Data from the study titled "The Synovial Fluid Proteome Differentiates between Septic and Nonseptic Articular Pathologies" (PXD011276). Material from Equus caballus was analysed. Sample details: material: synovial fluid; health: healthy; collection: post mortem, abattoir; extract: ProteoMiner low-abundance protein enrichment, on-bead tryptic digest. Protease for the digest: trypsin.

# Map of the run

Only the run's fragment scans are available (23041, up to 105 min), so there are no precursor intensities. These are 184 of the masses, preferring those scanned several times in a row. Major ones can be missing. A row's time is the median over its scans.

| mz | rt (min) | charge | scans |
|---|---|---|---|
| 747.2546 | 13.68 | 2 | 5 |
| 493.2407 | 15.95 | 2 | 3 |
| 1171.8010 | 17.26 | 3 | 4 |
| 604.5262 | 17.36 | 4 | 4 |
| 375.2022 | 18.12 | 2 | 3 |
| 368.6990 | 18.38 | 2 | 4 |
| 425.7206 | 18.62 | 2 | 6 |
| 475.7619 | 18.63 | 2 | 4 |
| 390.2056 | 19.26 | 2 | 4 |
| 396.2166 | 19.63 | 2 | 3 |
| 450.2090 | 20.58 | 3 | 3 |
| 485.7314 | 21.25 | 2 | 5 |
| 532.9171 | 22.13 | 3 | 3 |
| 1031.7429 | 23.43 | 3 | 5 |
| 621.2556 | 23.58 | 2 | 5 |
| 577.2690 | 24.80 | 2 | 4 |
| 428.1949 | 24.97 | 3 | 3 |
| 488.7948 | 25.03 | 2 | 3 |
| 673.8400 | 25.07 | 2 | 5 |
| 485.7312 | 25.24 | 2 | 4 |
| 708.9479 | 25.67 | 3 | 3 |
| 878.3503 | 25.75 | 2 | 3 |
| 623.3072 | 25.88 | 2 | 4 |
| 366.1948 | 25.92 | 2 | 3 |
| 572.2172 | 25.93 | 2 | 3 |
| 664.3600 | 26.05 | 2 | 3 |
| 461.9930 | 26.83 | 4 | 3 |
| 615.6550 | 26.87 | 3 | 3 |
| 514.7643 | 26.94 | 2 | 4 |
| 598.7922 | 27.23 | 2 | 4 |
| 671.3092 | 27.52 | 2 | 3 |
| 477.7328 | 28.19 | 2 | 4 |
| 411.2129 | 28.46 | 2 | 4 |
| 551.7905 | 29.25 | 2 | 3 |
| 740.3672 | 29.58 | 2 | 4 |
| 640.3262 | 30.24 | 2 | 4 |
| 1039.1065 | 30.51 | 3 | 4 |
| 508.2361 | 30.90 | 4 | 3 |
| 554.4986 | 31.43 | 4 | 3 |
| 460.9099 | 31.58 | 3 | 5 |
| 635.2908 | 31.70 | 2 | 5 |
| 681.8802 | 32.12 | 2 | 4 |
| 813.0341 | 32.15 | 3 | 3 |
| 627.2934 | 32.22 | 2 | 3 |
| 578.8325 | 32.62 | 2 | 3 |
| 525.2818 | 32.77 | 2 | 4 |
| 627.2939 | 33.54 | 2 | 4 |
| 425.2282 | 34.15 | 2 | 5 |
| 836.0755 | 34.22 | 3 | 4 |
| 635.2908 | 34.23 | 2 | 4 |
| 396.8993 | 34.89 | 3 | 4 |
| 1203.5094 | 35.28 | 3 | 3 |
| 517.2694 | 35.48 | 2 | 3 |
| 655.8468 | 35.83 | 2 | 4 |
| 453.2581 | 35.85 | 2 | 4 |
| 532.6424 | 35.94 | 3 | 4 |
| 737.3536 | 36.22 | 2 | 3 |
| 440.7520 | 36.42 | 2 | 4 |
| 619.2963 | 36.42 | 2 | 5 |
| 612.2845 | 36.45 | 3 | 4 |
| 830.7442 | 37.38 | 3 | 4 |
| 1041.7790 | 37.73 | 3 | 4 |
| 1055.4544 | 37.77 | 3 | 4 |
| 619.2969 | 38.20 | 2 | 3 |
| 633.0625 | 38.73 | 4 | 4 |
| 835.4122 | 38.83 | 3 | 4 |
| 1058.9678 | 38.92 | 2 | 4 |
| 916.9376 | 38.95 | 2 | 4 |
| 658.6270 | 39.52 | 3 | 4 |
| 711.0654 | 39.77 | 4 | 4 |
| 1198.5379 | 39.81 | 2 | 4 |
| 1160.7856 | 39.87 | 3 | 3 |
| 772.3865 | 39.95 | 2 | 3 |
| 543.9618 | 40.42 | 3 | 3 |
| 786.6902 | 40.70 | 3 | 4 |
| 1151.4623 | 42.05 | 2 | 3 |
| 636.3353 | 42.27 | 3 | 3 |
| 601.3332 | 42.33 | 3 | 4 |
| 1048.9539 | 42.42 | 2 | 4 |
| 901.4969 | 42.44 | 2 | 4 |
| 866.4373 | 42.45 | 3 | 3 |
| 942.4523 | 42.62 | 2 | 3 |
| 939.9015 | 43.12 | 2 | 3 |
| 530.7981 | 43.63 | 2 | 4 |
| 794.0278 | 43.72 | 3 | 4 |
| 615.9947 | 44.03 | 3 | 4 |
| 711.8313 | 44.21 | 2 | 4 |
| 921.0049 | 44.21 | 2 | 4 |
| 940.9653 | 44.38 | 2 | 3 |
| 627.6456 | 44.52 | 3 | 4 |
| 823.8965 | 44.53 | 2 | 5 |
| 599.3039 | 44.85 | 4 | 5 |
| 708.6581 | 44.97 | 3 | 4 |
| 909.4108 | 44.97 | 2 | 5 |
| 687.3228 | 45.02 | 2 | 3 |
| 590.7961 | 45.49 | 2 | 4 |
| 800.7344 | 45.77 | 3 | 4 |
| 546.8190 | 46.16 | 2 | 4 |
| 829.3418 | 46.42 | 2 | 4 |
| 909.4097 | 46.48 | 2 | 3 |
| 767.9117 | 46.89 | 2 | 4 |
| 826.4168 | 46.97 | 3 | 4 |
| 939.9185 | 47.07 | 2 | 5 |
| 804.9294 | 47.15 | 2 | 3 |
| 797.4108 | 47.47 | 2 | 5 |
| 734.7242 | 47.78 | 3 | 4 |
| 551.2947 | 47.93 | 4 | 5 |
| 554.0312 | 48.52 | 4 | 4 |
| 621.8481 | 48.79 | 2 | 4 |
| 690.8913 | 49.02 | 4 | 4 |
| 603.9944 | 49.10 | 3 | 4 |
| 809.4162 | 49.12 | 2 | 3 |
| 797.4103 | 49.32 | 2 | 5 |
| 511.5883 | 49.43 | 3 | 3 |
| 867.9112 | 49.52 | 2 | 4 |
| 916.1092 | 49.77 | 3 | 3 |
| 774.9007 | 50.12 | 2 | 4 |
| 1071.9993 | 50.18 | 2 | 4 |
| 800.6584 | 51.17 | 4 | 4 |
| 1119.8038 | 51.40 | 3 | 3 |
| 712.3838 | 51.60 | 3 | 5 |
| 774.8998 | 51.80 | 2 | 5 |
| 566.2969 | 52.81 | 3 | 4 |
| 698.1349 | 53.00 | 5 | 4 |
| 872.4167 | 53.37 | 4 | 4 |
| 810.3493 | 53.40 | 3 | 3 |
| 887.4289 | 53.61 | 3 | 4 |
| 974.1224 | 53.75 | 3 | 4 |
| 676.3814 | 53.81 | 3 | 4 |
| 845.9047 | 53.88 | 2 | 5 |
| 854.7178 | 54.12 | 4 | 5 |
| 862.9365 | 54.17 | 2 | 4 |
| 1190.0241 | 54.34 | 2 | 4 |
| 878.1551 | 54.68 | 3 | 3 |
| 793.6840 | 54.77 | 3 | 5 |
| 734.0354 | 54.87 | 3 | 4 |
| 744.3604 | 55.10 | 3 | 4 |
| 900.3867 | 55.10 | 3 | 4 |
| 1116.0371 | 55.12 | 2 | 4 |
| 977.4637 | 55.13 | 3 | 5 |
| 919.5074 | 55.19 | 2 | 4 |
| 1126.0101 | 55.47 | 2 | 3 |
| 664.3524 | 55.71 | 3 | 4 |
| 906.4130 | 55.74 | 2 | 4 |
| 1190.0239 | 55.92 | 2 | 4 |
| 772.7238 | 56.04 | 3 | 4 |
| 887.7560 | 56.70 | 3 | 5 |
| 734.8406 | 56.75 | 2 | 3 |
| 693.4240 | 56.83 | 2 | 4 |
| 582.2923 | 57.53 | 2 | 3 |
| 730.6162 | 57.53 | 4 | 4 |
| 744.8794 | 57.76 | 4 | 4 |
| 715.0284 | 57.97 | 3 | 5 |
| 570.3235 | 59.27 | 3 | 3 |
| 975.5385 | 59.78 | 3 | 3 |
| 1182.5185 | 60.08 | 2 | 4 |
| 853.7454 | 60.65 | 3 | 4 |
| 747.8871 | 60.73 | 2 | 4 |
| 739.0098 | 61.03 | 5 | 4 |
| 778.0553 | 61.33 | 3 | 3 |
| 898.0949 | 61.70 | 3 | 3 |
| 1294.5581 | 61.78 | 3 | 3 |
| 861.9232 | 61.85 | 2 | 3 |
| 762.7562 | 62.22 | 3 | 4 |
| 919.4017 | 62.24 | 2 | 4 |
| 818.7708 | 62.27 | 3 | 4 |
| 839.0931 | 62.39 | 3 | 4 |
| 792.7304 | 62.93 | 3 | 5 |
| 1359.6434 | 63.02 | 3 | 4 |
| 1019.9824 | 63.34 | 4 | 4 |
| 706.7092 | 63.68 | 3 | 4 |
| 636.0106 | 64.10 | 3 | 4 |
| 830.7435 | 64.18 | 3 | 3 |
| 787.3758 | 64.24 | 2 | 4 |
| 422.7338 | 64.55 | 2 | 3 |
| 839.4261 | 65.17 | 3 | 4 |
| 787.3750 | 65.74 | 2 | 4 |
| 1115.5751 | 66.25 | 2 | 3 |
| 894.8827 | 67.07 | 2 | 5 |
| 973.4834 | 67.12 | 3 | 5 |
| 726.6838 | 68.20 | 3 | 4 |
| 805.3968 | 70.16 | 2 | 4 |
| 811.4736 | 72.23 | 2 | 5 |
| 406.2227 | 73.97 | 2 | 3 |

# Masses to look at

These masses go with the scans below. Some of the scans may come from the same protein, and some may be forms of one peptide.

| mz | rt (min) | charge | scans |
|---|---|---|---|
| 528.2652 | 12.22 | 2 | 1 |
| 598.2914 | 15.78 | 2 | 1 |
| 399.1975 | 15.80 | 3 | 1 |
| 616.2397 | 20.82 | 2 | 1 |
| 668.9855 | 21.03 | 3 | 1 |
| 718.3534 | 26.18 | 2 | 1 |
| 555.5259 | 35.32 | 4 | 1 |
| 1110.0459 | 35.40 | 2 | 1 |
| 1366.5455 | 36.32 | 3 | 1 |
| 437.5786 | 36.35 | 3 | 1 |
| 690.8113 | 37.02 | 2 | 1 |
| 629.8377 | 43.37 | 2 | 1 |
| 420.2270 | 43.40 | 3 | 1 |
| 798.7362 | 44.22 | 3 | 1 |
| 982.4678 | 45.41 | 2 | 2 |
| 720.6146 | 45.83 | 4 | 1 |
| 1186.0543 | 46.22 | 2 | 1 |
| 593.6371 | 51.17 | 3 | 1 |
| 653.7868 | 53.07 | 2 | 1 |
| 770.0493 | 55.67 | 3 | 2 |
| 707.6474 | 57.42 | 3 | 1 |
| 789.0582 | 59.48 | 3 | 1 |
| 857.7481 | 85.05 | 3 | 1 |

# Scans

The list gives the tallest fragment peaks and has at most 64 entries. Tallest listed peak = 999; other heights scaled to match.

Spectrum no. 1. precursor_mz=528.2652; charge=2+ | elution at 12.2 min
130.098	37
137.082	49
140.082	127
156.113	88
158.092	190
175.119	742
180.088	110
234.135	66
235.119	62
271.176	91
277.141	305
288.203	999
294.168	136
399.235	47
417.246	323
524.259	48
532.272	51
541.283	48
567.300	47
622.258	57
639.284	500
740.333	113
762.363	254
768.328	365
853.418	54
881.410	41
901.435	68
Leading candidate: HRTEDEIR
Confidence: 99%
Next best: none close
From: Complement factor H (CFH, F7E3H8)
Labelled peaks: {"y1-NH3": 158.092, "y1": 175.119, "y2-NH3": 271.176, "b2-NH3": 277.141, "y2": 288.203, "b2": 294.168, "y3-H2O": 399.235, "y3": 417.246, "b4": 524.259, "y4": 532.272, "b5-NH3": 622.258, "b5": 639.284, "a6": 740.333, "y6": 762.363, "b6": 768.328, "a7": 853.418, "b7": 881.410, "y7-NH3": 901.435}

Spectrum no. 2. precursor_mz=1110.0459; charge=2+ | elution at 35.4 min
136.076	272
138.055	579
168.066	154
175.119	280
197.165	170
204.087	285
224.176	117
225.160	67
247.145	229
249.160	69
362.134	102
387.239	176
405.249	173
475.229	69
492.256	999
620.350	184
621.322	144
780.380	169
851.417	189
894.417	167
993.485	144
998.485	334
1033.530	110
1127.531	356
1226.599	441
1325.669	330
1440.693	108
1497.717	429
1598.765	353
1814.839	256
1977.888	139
Leading candidate: KLYSETGDVVEFAC(cam)KPGYR
Confidence: 99%
Next best: none close
From: Complement factor H (CFH, F7E3H8)
Labelled peaks: {"immonium Y": 136.076, "y1": 175.119, "b2-H2O": 224.176, "b2-NH3": 225.160, "b3-H2O": 387.239, "b3": 405.249, "y4-NH3": 475.229, "y4": 492.256, "y5": 620.350, "b5": 621.322, "y6": 780.380, "y7": 851.417, "b8": 894.417, "b9": 993.485, "y8": 998.485, "y9": 1127.531, "y10": 1226.599, "y11": 1325.669, "y12": 1440.693, "y13": 1497.717, "y14": 1598.765, "y16": 1814.839, "y17": 1977.888}

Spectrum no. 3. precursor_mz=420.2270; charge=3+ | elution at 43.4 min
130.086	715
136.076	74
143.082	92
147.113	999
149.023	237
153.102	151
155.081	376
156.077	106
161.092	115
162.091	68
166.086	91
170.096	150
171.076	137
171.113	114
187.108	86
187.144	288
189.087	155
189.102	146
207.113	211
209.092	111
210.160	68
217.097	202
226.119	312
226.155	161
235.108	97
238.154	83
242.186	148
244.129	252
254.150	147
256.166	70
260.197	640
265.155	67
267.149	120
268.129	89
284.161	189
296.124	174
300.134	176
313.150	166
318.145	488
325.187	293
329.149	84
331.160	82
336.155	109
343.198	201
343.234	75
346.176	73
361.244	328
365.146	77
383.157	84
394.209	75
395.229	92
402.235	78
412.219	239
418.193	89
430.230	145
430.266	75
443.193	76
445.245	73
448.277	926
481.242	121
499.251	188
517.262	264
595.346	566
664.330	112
Leading candidate: DKVSSFFSTLK
Confidence: 99%
Next best: none close
From: Apolipoprotein A-IV (APOA4, A0A5F5PEE6)
Labelled peaks: {"y1-NH3": 130.086, "y1": 147.113, "int. ST-CO": 161.092, "int. ST-H2O": 171.076, "int. VS": 187.108, "int. ST": 189.087, "int. SF-CO": 207.113, "int. SF-H2O": 217.097, "b2-H2O": 226.119, "int. SF": 235.108, "y2-H2O": 242.186, "b2": 244.129, "y2": 260.197, "int. FST-H2O": 318.145, "b3-H2O": 325.187, "int. FST": 336.155, "b3": 343.198, "y3-H2O": 343.234, "y3": 361.244, "a4": 402.235, "b4-H2O": 412.219, "b4": 430.230, "y4-H2O": 430.266, "y4": 448.277, "b5-H2O": 499.251, "b5": 517.262, "y5": 595.346, "b6": 664.330}

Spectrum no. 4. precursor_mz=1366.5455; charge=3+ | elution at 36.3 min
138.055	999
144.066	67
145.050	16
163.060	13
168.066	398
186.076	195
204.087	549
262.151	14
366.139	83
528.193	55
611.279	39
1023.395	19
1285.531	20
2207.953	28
Leading candidate: unknown

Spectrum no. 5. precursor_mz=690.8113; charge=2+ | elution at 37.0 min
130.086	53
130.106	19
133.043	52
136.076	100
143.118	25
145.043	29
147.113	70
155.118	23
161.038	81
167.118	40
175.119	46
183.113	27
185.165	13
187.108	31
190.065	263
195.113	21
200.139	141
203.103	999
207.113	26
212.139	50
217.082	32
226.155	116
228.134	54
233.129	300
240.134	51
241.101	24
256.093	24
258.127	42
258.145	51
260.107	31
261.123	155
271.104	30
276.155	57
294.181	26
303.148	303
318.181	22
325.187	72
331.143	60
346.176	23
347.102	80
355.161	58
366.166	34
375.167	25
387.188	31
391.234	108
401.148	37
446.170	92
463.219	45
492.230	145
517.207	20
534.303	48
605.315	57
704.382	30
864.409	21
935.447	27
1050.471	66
Leading candidate: (cam)-C(cam)LDAC(cam)VISEEK
Confidence: 65%
Next best: none close
From: Complement factor H (CFH, F7E3H8), if the peptide is right
Labelled peaks: {"y1-NH3": 130.086, "immonium C(cam)": 133.043, "y1": 147.113, "a1": 190.065, "y2-H2O": 258.145, "y2": 276.155, "a2": 303.148, "b2": 331.143, "int. DAC(cam)": 347.102, "y3-H2O": 387.188, "b3": 446.170, "y4": 492.230, "b4": 517.207, "y5": 605.315, "y6": 704.382, "y7": 864.409, "y8": 935.447, "y9": 1050.471}

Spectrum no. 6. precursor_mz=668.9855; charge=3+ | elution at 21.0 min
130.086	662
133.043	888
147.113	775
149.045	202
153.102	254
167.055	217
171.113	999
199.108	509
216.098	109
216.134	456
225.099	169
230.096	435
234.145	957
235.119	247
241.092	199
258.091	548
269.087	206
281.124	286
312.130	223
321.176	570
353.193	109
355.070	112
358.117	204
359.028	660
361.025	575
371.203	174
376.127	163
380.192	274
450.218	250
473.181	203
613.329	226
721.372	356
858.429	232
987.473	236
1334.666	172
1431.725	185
Leading candidate: TPC(cam)SQPPHIEHGTIESSK
Confidence: 99%
Next best: none close
From: Complement factor H (CFH, F7E3H8)
Labelled peaks: {"y1-NH3": 130.086, "immonium C(cam)": 133.043, "y1": 147.113, "a2": 171.113, "b2": 199.108, "int. SQ": 216.098, "y2-H2O": 216.134, "int. PC(cam)-CO": 230.096, "y2": 234.145, "int. PH": 235.119, "int. PC(cam)": 258.091, "y3": 321.176, "int. C(cam)SQ-H2O": 358.117, "int. C(cam)SQ": 376.127, "int. HIE": 380.192, "y4": 450.218, "int. PC(cam)SQ": 473.181, "y7": 721.372, "y8": 858.429, "y9": 987.473, "y12": 1334.666, "y13": 1431.725}

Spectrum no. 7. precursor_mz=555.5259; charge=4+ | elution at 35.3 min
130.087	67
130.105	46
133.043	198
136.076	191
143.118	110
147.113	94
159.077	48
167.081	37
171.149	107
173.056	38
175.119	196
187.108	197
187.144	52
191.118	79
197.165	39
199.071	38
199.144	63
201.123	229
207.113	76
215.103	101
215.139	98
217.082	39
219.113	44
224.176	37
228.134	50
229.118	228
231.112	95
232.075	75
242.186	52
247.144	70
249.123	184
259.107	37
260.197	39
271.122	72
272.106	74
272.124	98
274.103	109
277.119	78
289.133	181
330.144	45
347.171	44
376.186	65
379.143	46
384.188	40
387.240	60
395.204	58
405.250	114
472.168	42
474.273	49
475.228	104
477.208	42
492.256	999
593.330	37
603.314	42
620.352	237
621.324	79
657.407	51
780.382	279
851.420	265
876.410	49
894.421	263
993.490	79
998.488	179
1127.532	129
Same neutral mass as scan 2, at another charge and at about the same time. Recurring here: that scan's b9, y1, y4, y5, y6, y7, y8 and y9.
Leading candidate: KLYSETGDVVEFAC(cam)KPGYR
Confidence: 99%
Next best: none close
From: Complement factor H (CFH, F7E3H8)
Labelled peaks: {"immonium C(cam)": 133.043, "immonium Y": 136.076, "int. TG": 159.077, "int. VV-CO": 171.149, "int. GD": 173.056, "y1": 175.119, "int. DV-CO": 187.108, "int. FA-CO": 191.118, "int. SE-H2O": 199.071, "int. VV": 199.144, "int. VE-CO": 201.123, "int. DV": 215.103, "int. SE": 217.082, "int. FA": 219.113, "b2-H2O": 224.176, "int. VE": 229.118, "int. AC(cam)": 232.075, "b2": 242.186, "int. EF-CO": 249.123, "int. EF-H2O": 259.107, "int. GDV": 272.124, "int. TGD": 274.103, "int. EF": 277.119, "int. C(cam)K": 289.133, "int. VEF": 376.186, "int. FAC(cam)": 379.143, "b3-H2O": 387.240, "y3": 395.204, "b3": 405.250, "b4-H2O": 474.273, "y4-NH3": 475.228, "y4": 492.256, "a5": 593.330, "b5-H2O": 603.314, "y5": 620.352, "b5": 621.324, "y6": 780.382, "y7": 851.420, "b8-H2O": 876.410, "b8": 894.421, "b9": 993.490, "y8": 998.488, "y9": 1127.532}

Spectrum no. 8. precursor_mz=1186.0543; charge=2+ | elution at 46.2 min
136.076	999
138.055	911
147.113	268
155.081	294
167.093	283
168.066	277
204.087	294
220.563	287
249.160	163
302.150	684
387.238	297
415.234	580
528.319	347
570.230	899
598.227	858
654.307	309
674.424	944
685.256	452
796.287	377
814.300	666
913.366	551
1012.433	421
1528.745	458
Leading candidate: (pyro)-QEYGHSEVVEC(cam)VC(cam)HPGFLLK
Confidence: 90%
Next best: none close
From: Complement factor H (CFH, F7E3H8)
Labelled peaks: {"immonium Y": 136.076, "y1": 147.113, "int. PG": 155.081, "int. PGF": 302.150, "int. PGFL": 415.234, "int. PGFLL": 528.319, "a5": 570.230, "b5": 598.227, "y6": 674.424, "b6": 685.256, "b7-H2O": 796.287, "b7": 814.300, "b8": 913.366, "b9": 1012.433}

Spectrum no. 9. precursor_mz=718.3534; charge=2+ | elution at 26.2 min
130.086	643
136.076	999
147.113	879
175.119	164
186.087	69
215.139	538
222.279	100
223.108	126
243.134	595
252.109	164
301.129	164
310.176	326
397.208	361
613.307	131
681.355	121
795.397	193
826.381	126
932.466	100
Leading candidate: IEFNHNANVSYK
Confidence: 99%
Next best: none close
From: Complement factor H (CFH, F7E3H8)
Labelled peaks: {"y1-NH3": 130.086, "immonium Y": 136.076, "y1": 147.113, "int. NA": 186.087, "a2": 215.139, "b2": 243.134, "int. NH": 252.109, "y2": 310.176, "y3": 397.208, "y6": 681.355, "y7": 795.397, "b7": 826.381, "y8": 932.466}

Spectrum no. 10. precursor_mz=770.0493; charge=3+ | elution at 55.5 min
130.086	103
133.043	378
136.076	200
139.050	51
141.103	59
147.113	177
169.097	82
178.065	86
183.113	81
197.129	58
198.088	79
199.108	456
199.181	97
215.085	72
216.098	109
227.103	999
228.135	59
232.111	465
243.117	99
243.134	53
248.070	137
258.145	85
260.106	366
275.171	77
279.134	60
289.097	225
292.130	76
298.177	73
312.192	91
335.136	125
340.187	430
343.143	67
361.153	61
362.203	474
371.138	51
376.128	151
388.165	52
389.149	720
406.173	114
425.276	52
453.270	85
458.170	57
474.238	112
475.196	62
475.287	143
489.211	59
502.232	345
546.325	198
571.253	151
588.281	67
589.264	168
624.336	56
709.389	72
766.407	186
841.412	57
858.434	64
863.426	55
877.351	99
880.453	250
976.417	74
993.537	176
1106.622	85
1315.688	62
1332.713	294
Leading candidate: C(cam)VEISC(cam)QVPEILNGYAISQK
Confidence: 99%
Next best: none close
From: Complement factor H (CFH, F7E3H8)
Labelled peaks: {"y1-NH3": 130.086, "a1": 133.043, "immonium Y": 136.076, "y1": 147.113, "int. VP": 197.129, "int. SQ-H2O": 198.088, "int. PE-CO": 199.108, "int. SQ": 216.098, "int. PE": 227.103, "int. QV": 228.135, "a2": 232.111, "int. EI": 243.134, "int. SC(cam)": 248.070, "y2-NH3": 258.145, "b2": 260.106, "y2": 275.171, "int. C(cam)Q": 289.097, "int. GYA": 292.130, "int. NGY": 335.136, "int. PEI": 340.187, "a3": 361.153, "y3": 362.203, "b3-H2O": 371.138, "int. SC(cam)Q": 376.128, "int. C(cam)QV": 388.165, "b3": 389.149, "int. NGYA": 406.173, "int. PEIL": 453.270, "a4": 474.238, "int. SC(cam)QV": 475.196, "y4": 475.287, "int. ISC(cam)Q": 489.211, "b4": 502.232, "y5": 546.325, "b5-H2O": 571.253, "b5": 589.264, "int. PEILNG": 624.336, "y6": 709.389, "y7": 766.407, "y8-NH3": 863.426, "b7": 877.351, "y8": 880.453, "b8": 976.417, "y9": 993.537, "y10": 1106.622, "y12-NH3": 1315.688, "y12": 1332.713}

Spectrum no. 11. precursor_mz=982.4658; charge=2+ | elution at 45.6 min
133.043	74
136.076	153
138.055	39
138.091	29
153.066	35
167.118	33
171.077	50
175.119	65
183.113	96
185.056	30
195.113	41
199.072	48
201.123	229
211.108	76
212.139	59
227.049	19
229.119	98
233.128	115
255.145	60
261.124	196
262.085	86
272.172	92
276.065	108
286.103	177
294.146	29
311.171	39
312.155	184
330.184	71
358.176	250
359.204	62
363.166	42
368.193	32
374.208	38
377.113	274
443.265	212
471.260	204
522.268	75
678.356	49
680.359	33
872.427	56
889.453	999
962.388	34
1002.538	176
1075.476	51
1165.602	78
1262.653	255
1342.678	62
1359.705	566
Leading candidate: EVTC(cam)DPPYIPNGVYSPR
Confidence: 99%
Next best: none close
From: Complement factor H (CFH, F7E3H8)
Labelled peaks: {"immonium C(cam)": 133.043, "immonium Y": 136.076, "int. PP-CO": 167.118, "y1": 175.119, "int. PP": 195.113, "a2": 201.123, "b2-H2O": 211.108, "b2": 229.119, "int. PY-CO": 233.128, "y2-NH3": 255.145, "int. PY": 261.124, "int. TC(cam)": 262.085, "y2": 272.172, "int. C(cam)D": 276.065, "b3-H2O": 312.155, "int. PPY": 358.176, "y3": 359.204, "int. PNGV": 368.193, "int. PYI": 374.208, "int. TC(cam)D": 377.113, "int. PPYI": 471.260, "y4": 522.268, "y6": 678.356, "y12 2+": 680.359, "y8-NH3": 872.427, "y8": 889.453, "b8": 962.388, "y9": 1002.538, "b9": 1075.476, "y10": 1165.602, "y11": 1262.653, "y12-NH3": 1342.678, "y12": 1359.705}

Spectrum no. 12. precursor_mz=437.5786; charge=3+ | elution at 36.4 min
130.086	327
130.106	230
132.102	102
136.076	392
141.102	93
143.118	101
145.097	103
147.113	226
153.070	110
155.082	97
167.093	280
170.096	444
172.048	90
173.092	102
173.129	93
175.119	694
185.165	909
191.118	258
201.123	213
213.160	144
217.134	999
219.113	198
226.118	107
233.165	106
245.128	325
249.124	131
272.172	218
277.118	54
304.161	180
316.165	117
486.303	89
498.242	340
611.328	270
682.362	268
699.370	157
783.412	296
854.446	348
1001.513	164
Leading candidate: LVPFATALH(cam)ER
Confidence: 75%
Next best: none close
From: Apolipoprotein A-IV (APOA4, A0A5F5PEE6), if the peptide is right
Labelled peaks: {"y1": 175.119, "a2": 185.165, "b2": 213.160, "y2": 304.161, "int. PFA": 316.165, "y3": 498.242, "y4": 611.328, "y5": 682.362, "y6": 783.412, "y7": 854.446, "y8": 1001.513}

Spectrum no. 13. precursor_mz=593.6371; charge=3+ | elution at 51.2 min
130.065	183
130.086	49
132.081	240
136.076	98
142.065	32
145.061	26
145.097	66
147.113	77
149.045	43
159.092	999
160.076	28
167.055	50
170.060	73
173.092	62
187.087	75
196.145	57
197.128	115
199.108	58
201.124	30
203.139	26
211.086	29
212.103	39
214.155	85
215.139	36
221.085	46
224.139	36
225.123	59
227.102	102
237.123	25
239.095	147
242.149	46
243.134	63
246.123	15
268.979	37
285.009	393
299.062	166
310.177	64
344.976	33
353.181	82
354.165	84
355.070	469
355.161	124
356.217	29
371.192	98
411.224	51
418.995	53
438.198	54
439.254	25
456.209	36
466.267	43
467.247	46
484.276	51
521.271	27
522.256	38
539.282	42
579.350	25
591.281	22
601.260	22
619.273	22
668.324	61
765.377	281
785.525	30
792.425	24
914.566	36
Leading candidate: QIEILSGSWPEQTYK
Confidence: 99%
Next best: none close
From: Complement factor H (CFH, F7E3H8)
Labelled peaks: {"y1-NH3": 130.086, "immonium Y": 136.076, "int. SG": 145.061, "y1": 147.113, "immonium W": 159.092, "int. PE-CO": 199.108, "int. LS": 201.124, "a2": 214.155, "int. IE-CO": 215.139, "b2-H2O": 224.139, "b2-NH3": 225.123, "int. PE": 227.102, "b2": 242.149, "int. IE": 243.134, "y2": 310.177, "b3-H2O": 353.181, "b3-NH3": 354.165, "int. PEQ": 355.161, "int. IEI": 356.217, "b3": 371.192, "y3": 411.224, "int. PEQT": 456.209, "b4-H2O": 466.267, "b4-NH3": 467.247, "b4": 484.276, "y4-H2O": 521.271, "y4-NH3": 522.256, "y4": 539.282, "b5-H2O": 579.350, "int. PEQTY": 619.273, "y5": 668.324, "y6": 765.377}

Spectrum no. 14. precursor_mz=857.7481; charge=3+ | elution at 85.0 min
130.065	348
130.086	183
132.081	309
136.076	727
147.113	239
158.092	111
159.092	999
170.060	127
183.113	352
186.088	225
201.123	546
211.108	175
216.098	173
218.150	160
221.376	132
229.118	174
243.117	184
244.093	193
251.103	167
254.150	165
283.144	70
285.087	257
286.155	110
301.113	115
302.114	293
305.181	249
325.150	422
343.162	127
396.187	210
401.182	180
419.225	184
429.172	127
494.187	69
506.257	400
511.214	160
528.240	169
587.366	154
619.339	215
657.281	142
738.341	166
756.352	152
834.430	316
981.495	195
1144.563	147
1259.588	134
Leading candidate: EVNADQVATVVWDYFSQLSNSAK
Confidence: 99%
Next best: none close
From: Apolipoprotein A-IV (APOA4, A0A5F5PEE6)
Labelled peaks: {"y1-NH3": 130.086, "immonium Y": 136.076, "y1": 147.113, "int. NA-CO": 158.092, "immonium W": 159.092, "int. NA": 186.088, "a2": 201.123, "b2-H2O": 211.108, "int. SQ": 216.098, "y2": 218.150, "b2": 229.118, "int. DQ": 244.093, "int. VW": 286.155, "int. NAD": 301.113, "int. WD": 302.114, "y3": 305.181, "b3-H2O": 325.150, "b3": 343.162, "b4-H2O": 396.187, "int. VWD": 401.182, "y4": 419.225, "int. NADQ": 429.172, "y5": 506.257, "b5-H2O": 511.214, "y6": 619.339, "b6": 657.281, "b7-H2O": 738.341, "b7": 756.352, "y8": 834.430, "y9": 981.495, "y10": 1144.563, "y11": 1259.588}

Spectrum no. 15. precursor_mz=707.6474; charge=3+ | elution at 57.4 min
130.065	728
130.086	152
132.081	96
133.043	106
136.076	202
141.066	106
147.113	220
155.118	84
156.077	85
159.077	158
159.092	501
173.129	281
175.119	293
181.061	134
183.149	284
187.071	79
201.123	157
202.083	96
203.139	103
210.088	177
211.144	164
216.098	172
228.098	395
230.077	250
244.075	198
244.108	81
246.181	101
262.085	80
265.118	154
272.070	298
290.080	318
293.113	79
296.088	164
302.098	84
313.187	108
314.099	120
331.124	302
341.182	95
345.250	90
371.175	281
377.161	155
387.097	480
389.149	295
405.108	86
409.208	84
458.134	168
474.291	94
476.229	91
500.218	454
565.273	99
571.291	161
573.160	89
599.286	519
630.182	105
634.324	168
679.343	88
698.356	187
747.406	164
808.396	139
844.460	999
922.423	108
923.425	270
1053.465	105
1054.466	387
Leading candidate: EC(cam)DADGWTNDIPLC(cam)EVVK
Confidence: 99%
Next best: none close
From: Complement factor H (CFH, F7E3H8)
Labelled peaks: {"y1-NH3": 130.086, "immonium C(cam)": 133.043, "y1": 147.113, "immonium W": 159.092, "y3 2+": 173.129, "y2": 246.181, "a2": 262.085, "b2-H2O": 272.070, "b2": 290.080, "int. DAD": 302.098, "int. TND": 331.124, "y3": 345.250, "int. PLC(cam)": 371.175, "b3-H2O": 387.097, "int. C(cam)EV": 389.149, "b3": 405.108, "b4-H2O": 458.134, "y4": 474.291, "int. PLC(cam)E": 500.218, "b5-H2O": 573.160, "int. PLC(cam)EV": 599.286, "b6-H2O": 630.182, "y5": 634.324, "int. PLC(cam)EVV": 698.356, "y6": 747.406, "y7": 844.460}

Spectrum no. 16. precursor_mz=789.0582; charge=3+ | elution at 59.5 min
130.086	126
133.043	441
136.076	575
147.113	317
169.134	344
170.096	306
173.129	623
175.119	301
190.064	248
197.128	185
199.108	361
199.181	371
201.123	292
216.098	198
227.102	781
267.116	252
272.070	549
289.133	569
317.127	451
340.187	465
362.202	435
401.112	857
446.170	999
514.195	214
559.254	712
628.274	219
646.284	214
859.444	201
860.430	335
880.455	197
Leading candidate: (cam)-C(cam)VEISC(cam)QVPEILNGYAISQK
Confidence: 40%
Next best: none close
From: Complement factor H (CFH, F7E3H8), if the peptide is right
Labelled peaks: {"y1-NH3": 130.086, "immonium C(cam)": 133.043, "immonium Y": 136.076, "y1": 147.113, "int. VP-CO": 169.134, "int. IS-CO": 173.129, "a1": 190.064, "int. VP": 197.128, "int. PE-CO": 199.108, "int. IS": 201.123, "int. SQ": 216.098, "int. PE": 227.102, "a2": 289.133, "b2": 317.127, "int. PEI": 340.187, "y3": 362.202, "b3": 446.170, "b4": 559.254, "b5-H2O": 628.274, "b5": 646.284, "y8": 880.455}

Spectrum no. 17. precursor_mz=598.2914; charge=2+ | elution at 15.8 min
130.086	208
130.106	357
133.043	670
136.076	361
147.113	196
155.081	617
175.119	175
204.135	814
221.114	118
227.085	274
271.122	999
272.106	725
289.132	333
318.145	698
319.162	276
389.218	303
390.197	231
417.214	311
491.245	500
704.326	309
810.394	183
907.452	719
Leading candidate: C(cam)KPGYVTADGK
Confidence: 99%
Next best: none close
From: Complement factor H (CFH, F7E3H8)
Labelled peaks: {"y1-NH3": 130.086, "a1": 133.043, "immonium Y": 136.076, "y1": 147.113, "int. PG": 155.081, "y2": 204.135, "b2-H2O": 271.122, "b2-NH3": 272.106, "b2": 289.132, "int. PGY": 318.145, "y3": 319.162, "y4": 390.197, "int. PGYV": 417.214, "y5": 491.245, "y8": 810.394, "y9": 907.452}

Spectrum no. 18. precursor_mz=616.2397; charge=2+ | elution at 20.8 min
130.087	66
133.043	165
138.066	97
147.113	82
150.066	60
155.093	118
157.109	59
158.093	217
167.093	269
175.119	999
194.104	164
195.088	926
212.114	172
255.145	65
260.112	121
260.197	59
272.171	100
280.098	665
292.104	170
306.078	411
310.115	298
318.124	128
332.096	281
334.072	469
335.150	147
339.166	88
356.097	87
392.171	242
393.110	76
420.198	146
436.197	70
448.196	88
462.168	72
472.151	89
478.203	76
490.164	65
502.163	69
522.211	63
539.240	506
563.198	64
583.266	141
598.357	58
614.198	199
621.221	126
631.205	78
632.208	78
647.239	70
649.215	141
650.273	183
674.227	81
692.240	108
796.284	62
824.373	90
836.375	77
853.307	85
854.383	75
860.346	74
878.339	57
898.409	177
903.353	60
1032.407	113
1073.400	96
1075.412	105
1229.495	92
Leading candidate: HGDSVEFTC(cam)R, carrying an aluminium ion in place of three protons (+23.958 Da) at an undetermined site
Confidence: 90%
Next best: none close
From: Complement factor H (CFH, F7E3H8)
Labelled peaks: {"immonium C(cam)": 133.043, "y1-H2O": 157.109, "y1-NH3": 158.093, "a2": 167.093, "y1": 175.119, "b2": 195.088, "a3": 306.078, "y2-NH3": 318.124, "b3": 334.072, "y2": 335.150, "y3": 436.197, "b5-H2O": 502.163, "y4": 583.266, "a6": 621.221, "b6-H2O": 631.205, "b6": 649.215, "b7": 796.284, "y7": 898.409}

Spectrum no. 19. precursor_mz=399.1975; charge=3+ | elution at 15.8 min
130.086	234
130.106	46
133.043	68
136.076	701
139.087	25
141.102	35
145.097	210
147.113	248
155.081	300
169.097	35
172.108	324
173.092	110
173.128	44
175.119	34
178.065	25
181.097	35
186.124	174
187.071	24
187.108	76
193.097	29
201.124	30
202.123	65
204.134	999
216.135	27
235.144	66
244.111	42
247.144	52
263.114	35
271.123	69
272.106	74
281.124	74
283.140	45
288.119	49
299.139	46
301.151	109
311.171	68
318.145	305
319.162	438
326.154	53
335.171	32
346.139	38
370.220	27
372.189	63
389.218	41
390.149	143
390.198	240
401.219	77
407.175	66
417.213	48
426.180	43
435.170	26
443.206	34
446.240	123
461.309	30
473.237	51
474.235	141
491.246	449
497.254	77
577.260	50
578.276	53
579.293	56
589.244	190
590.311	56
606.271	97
The same neutral mass as scan 17, at another charge and at about the same time. The peaks in common include scan 17's y1, y2, y3, y4 and y5.
Leading candidate: C(cam)KPGYVTADGK
Confidence: 99%
Next best: none close
From: Complement factor H (CFH, F7E3H8)
Labelled peaks: {"y1-NH3": 130.086, "a1": 133.043, "immonium Y": 136.076, "int. TA-CO": 145.097, "y1": 147.113, "int. PG": 155.081, "int. TA": 173.092, "int. VT-CO": 173.128, "y2-H2O": 186.124, "int. AD": 187.071, "y2-NH3": 187.108, "int. VT": 201.124, "y2": 204.134, "b2-H2O": 271.123, "b2-NH3": 272.106, "int. TAD": 288.119, "y3-H2O": 301.151, "int. PGY": 318.145, "y3": 319.162, "y4-H2O": 372.189, "y4": 390.198, "int. PGYV": 417.213, "b4-NH3": 426.180, "b4": 443.206, "int. KPGY": 446.240, "y5-H2O": 473.237, "y5": 491.246, "a5": 578.276, "b5-NH3": 589.244, "y6": 590.311, "b5": 606.271}

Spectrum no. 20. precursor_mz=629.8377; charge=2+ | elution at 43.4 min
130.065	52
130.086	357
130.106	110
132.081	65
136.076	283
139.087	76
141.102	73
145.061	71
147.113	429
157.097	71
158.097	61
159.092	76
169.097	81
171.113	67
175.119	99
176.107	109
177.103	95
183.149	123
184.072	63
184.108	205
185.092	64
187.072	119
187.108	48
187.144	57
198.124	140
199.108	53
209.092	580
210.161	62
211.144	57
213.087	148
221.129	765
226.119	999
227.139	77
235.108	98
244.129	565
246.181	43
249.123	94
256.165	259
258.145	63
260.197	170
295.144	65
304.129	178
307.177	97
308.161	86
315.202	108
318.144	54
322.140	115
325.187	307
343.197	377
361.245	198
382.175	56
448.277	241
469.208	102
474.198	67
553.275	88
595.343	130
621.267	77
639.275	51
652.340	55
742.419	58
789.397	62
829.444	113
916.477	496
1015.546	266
Same neutral mass as scan 3, in a different charge state and at about the same time. Recurring here: scan 3's b2, b3, y1, y2, y3, y4 and y5.
Leading candidate: DKVSSFFSTLK
Confidence: 99%
Next best: none close
From: Apolipoprotein A-IV (APOA4, A0A5F5PEE6)
Labelled peaks: {"y1-NH3": 130.086, "y1": 147.113, "int. VS-H2O": 169.097, "int. VS": 187.108, "b2-H2O": 226.119, "int. SF": 235.108, "b2": 244.129, "y2": 260.197, "int. FF": 295.144, "int. SSF-H2O": 304.129, "a3": 315.202, "int. SSF": 322.140, "b3-H2O": 325.187, "b3": 343.197, "y3": 361.245, "int. SFF": 382.175, "y4": 448.277, "int. SSFF": 469.208, "y5": 595.343, "y6": 742.419, "y7": 829.444, "y8": 916.477, "y9": 1015.546}

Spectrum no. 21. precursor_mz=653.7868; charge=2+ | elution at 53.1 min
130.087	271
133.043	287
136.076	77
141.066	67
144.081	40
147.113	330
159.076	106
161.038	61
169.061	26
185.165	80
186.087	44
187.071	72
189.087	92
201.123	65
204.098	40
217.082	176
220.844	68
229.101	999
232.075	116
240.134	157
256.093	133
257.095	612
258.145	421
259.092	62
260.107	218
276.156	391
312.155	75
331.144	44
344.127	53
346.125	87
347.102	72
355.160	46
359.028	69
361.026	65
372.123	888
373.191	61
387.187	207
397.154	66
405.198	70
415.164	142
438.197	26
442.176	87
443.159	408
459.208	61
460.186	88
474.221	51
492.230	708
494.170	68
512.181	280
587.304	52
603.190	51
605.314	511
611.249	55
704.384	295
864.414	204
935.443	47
Leading candidate: C(pyrocam)LDAC(cam)VISEEK
Confidence: 75%
Next best: none close
From: Complement factor H (CFH, F7E3H8), if the peptide is right
Labelled peaks: {"y1-NH3": 130.087, "immonium C(cam)": 133.043, "y1": 147.113, "int. DA-CO": 159.076, "int. DA": 187.071, "int. SE-CO": 189.087, "int. IS": 201.123, "int. SE": 217.082, "a2": 229.101, "int. AC(cam)": 232.075, "b2": 257.095, "y2-H2O": 258.145, "int. EE": 259.092, "int. C(cam)V": 260.107, "y2": 276.156, "int. AC(cam)V": 331.144, "a3": 344.127, "int. SEE": 346.125, "int. DAC(cam)": 347.102, "b3": 372.123, "int. C(cam)VI": 373.191, "y3-H2O": 387.187, "y3": 405.198, "a4": 415.164, "b4": 443.159, "int. ISEE": 459.208, "int. LDAC(cam)": 460.186, "y4-H2O": 474.221, "y4": 492.230, "y5-H2O": 587.304, "b5": 603.190, "y5": 605.314, "y6": 704.384, "y7": 864.414, "y8": 935.443}

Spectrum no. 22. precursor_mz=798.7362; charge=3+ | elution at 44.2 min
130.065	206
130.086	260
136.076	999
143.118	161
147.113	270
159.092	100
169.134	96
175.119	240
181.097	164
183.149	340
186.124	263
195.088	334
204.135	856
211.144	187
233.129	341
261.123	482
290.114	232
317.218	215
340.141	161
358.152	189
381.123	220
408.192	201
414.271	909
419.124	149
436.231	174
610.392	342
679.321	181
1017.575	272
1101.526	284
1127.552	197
Leading candidate: HGYLHAEDYYKPYFPVPIGK
Confidence: 90%
Next best: none close
From: Complement factor H (CFH, F7E3H8)
Labelled peaks: {"y1-NH3": 130.086, "immonium Y": 136.076, "y1": 147.113, "int. PI-CO": 183.149, "y2-H2O": 186.124, "b2": 195.088, "y2": 204.135, "int. PI": 211.144, "int. PY-CO": 233.129, "int. PY": 261.123, "y3": 317.218, "b3-H2O": 340.141, "b3": 358.152, "int. PYF": 408.192, "y4": 414.271, "y6": 610.392, "y9": 1017.575}

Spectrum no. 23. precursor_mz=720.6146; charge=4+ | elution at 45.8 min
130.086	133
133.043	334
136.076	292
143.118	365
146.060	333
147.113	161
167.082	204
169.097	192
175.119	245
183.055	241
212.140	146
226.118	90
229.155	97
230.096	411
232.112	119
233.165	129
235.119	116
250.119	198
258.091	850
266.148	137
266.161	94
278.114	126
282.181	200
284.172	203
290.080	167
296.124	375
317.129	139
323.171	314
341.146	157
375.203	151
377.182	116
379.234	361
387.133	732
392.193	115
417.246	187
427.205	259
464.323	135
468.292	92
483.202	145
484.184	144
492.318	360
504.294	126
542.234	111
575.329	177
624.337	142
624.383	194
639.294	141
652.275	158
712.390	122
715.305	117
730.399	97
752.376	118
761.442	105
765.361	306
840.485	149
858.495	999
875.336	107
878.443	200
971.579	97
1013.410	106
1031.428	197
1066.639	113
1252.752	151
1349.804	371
Leading candidate: W(diox)SSPPQC(cam)VGIPC(cam)EPPALIPHGVLAHK
Confidence: 35%
Next best: none close
From: Complement factor H (CFH, F7E3H8), if the peptide is right
Labelled peaks: {"y1-NH3": 130.086, "immonium C(cam)": 133.043, "y1": 147.113, "int. PPA": 266.148, "y2-H2O": 266.161, "a2": 278.114, "int. PAL": 282.181, "y2": 284.172, "int. C(cam)VG": 317.129, "int. PPQ": 323.171, "int. PPAL": 379.234, "int. PC(cam)E": 387.133, "y4": 468.292, "int. PPQC(cam)": 483.202, "int. PC(cam)EP": 484.184, "int. PPALI": 492.318, "int. PHGVL": 504.294, "int. PHGVLA": 575.329, "y6": 624.383, "int. PPQC(cam)VG": 639.294, "int. PC(cam)EPPA": 652.275, "b6": 715.305, "y7": 761.442, "y8": 858.495, "b7": 875.336, "y9": 971.579, "b9-H2O": 1013.410, "b9": 1031.428, "y12": 1252.752, "y13": 1349.804}

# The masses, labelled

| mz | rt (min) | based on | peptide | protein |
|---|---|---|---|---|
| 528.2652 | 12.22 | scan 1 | HRTEDEIR | CFH |
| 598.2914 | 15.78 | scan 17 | C(cam)KPGYVTADGK | CFH |
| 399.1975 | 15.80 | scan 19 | C(cam)KPGYVTADGK | CFH |
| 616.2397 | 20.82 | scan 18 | HGDSVEFTC(cam)R with an aluminium ion in place of three protons (+23.958 Da); the site is not settled | CFH |
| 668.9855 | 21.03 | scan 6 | TPC(cam)SQPPHIEHGTIESSK | CFH |
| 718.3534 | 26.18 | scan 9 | IEFNHNANVSYK | CFH |
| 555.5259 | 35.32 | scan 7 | KLYSETGDVVEFAC(cam)KPGYR | CFH |
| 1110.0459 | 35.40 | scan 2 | KLYSETGDVVEFAC(cam)KPGYR | CFH |
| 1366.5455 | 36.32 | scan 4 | unknown | - |
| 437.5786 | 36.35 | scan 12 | LVPFATALH(cam)ER (uncertain) | APOA4, if the peptide is right |
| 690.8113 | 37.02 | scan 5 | (cam)-C(cam)LDAC(cam)VISEEK (uncertain) | CFH, if the peptide is right |
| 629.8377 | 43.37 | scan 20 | DKVSSFFSTLK | APOA4 |
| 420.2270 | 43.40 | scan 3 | DKVSSFFSTLK | APOA4 |
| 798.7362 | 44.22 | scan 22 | HGYLHAEDYYKPYFPVPIGK | CFH |
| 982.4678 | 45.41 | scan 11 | EVTC(cam)DPPYIPNGVYSPR | CFH |
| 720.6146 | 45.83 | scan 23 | W(diox)SSPPQC(cam)VGIPC(cam)EPPALIPHGVLAHK (only a guess) | CFH, if the peptide is right |
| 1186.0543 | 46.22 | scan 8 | (pyro)-QEYGHSEVVEC(cam)VC(cam)HPGFLLK | CFH |
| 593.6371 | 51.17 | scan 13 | QIEILSGSWPEQTYK | CFH |
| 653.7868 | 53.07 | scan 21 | C(pyrocam)LDAC(cam)VISEEK (uncertain) | CFH, if the peptide is right |
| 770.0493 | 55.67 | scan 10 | C(cam)VEISC(cam)QVPEILNGYAISQK | CFH |
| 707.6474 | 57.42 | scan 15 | EC(cam)DADGWTNDIPLC(cam)EVVK | CFH |
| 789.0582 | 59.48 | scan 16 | (cam)-C(cam)VEISC(cam)QVPEILNGYAISQK (only a guess) | CFH, if the peptide is right |
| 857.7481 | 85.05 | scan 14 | EVNADQVATVVWDYFSQLSNSAK | APOA4 |

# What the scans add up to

- Scans 1, 2, 6, 7, 8, 9, 10, 11, 13, 15, 17, 18, 19 and 22: 12 peptides of Complement factor H (CFH, F7E3H8). These scans cover residues 37-51, 136-153, 213-232, 272-288, 292-299, 340-359, 485-495, 655-674, 719-728, 777-788, 874-891 and 1143-1161 of its 1192 residues. Scans 5, 16, 21 and 23 may belong here too.
- Scans 3, 14 and 20: 2 peptides of Apolipoprotein A-IV (APOA4, A0A5F5PEE6). These scans cover residues 21-43 and 349-359 of its 381 residues. Scan 12 may belong here too.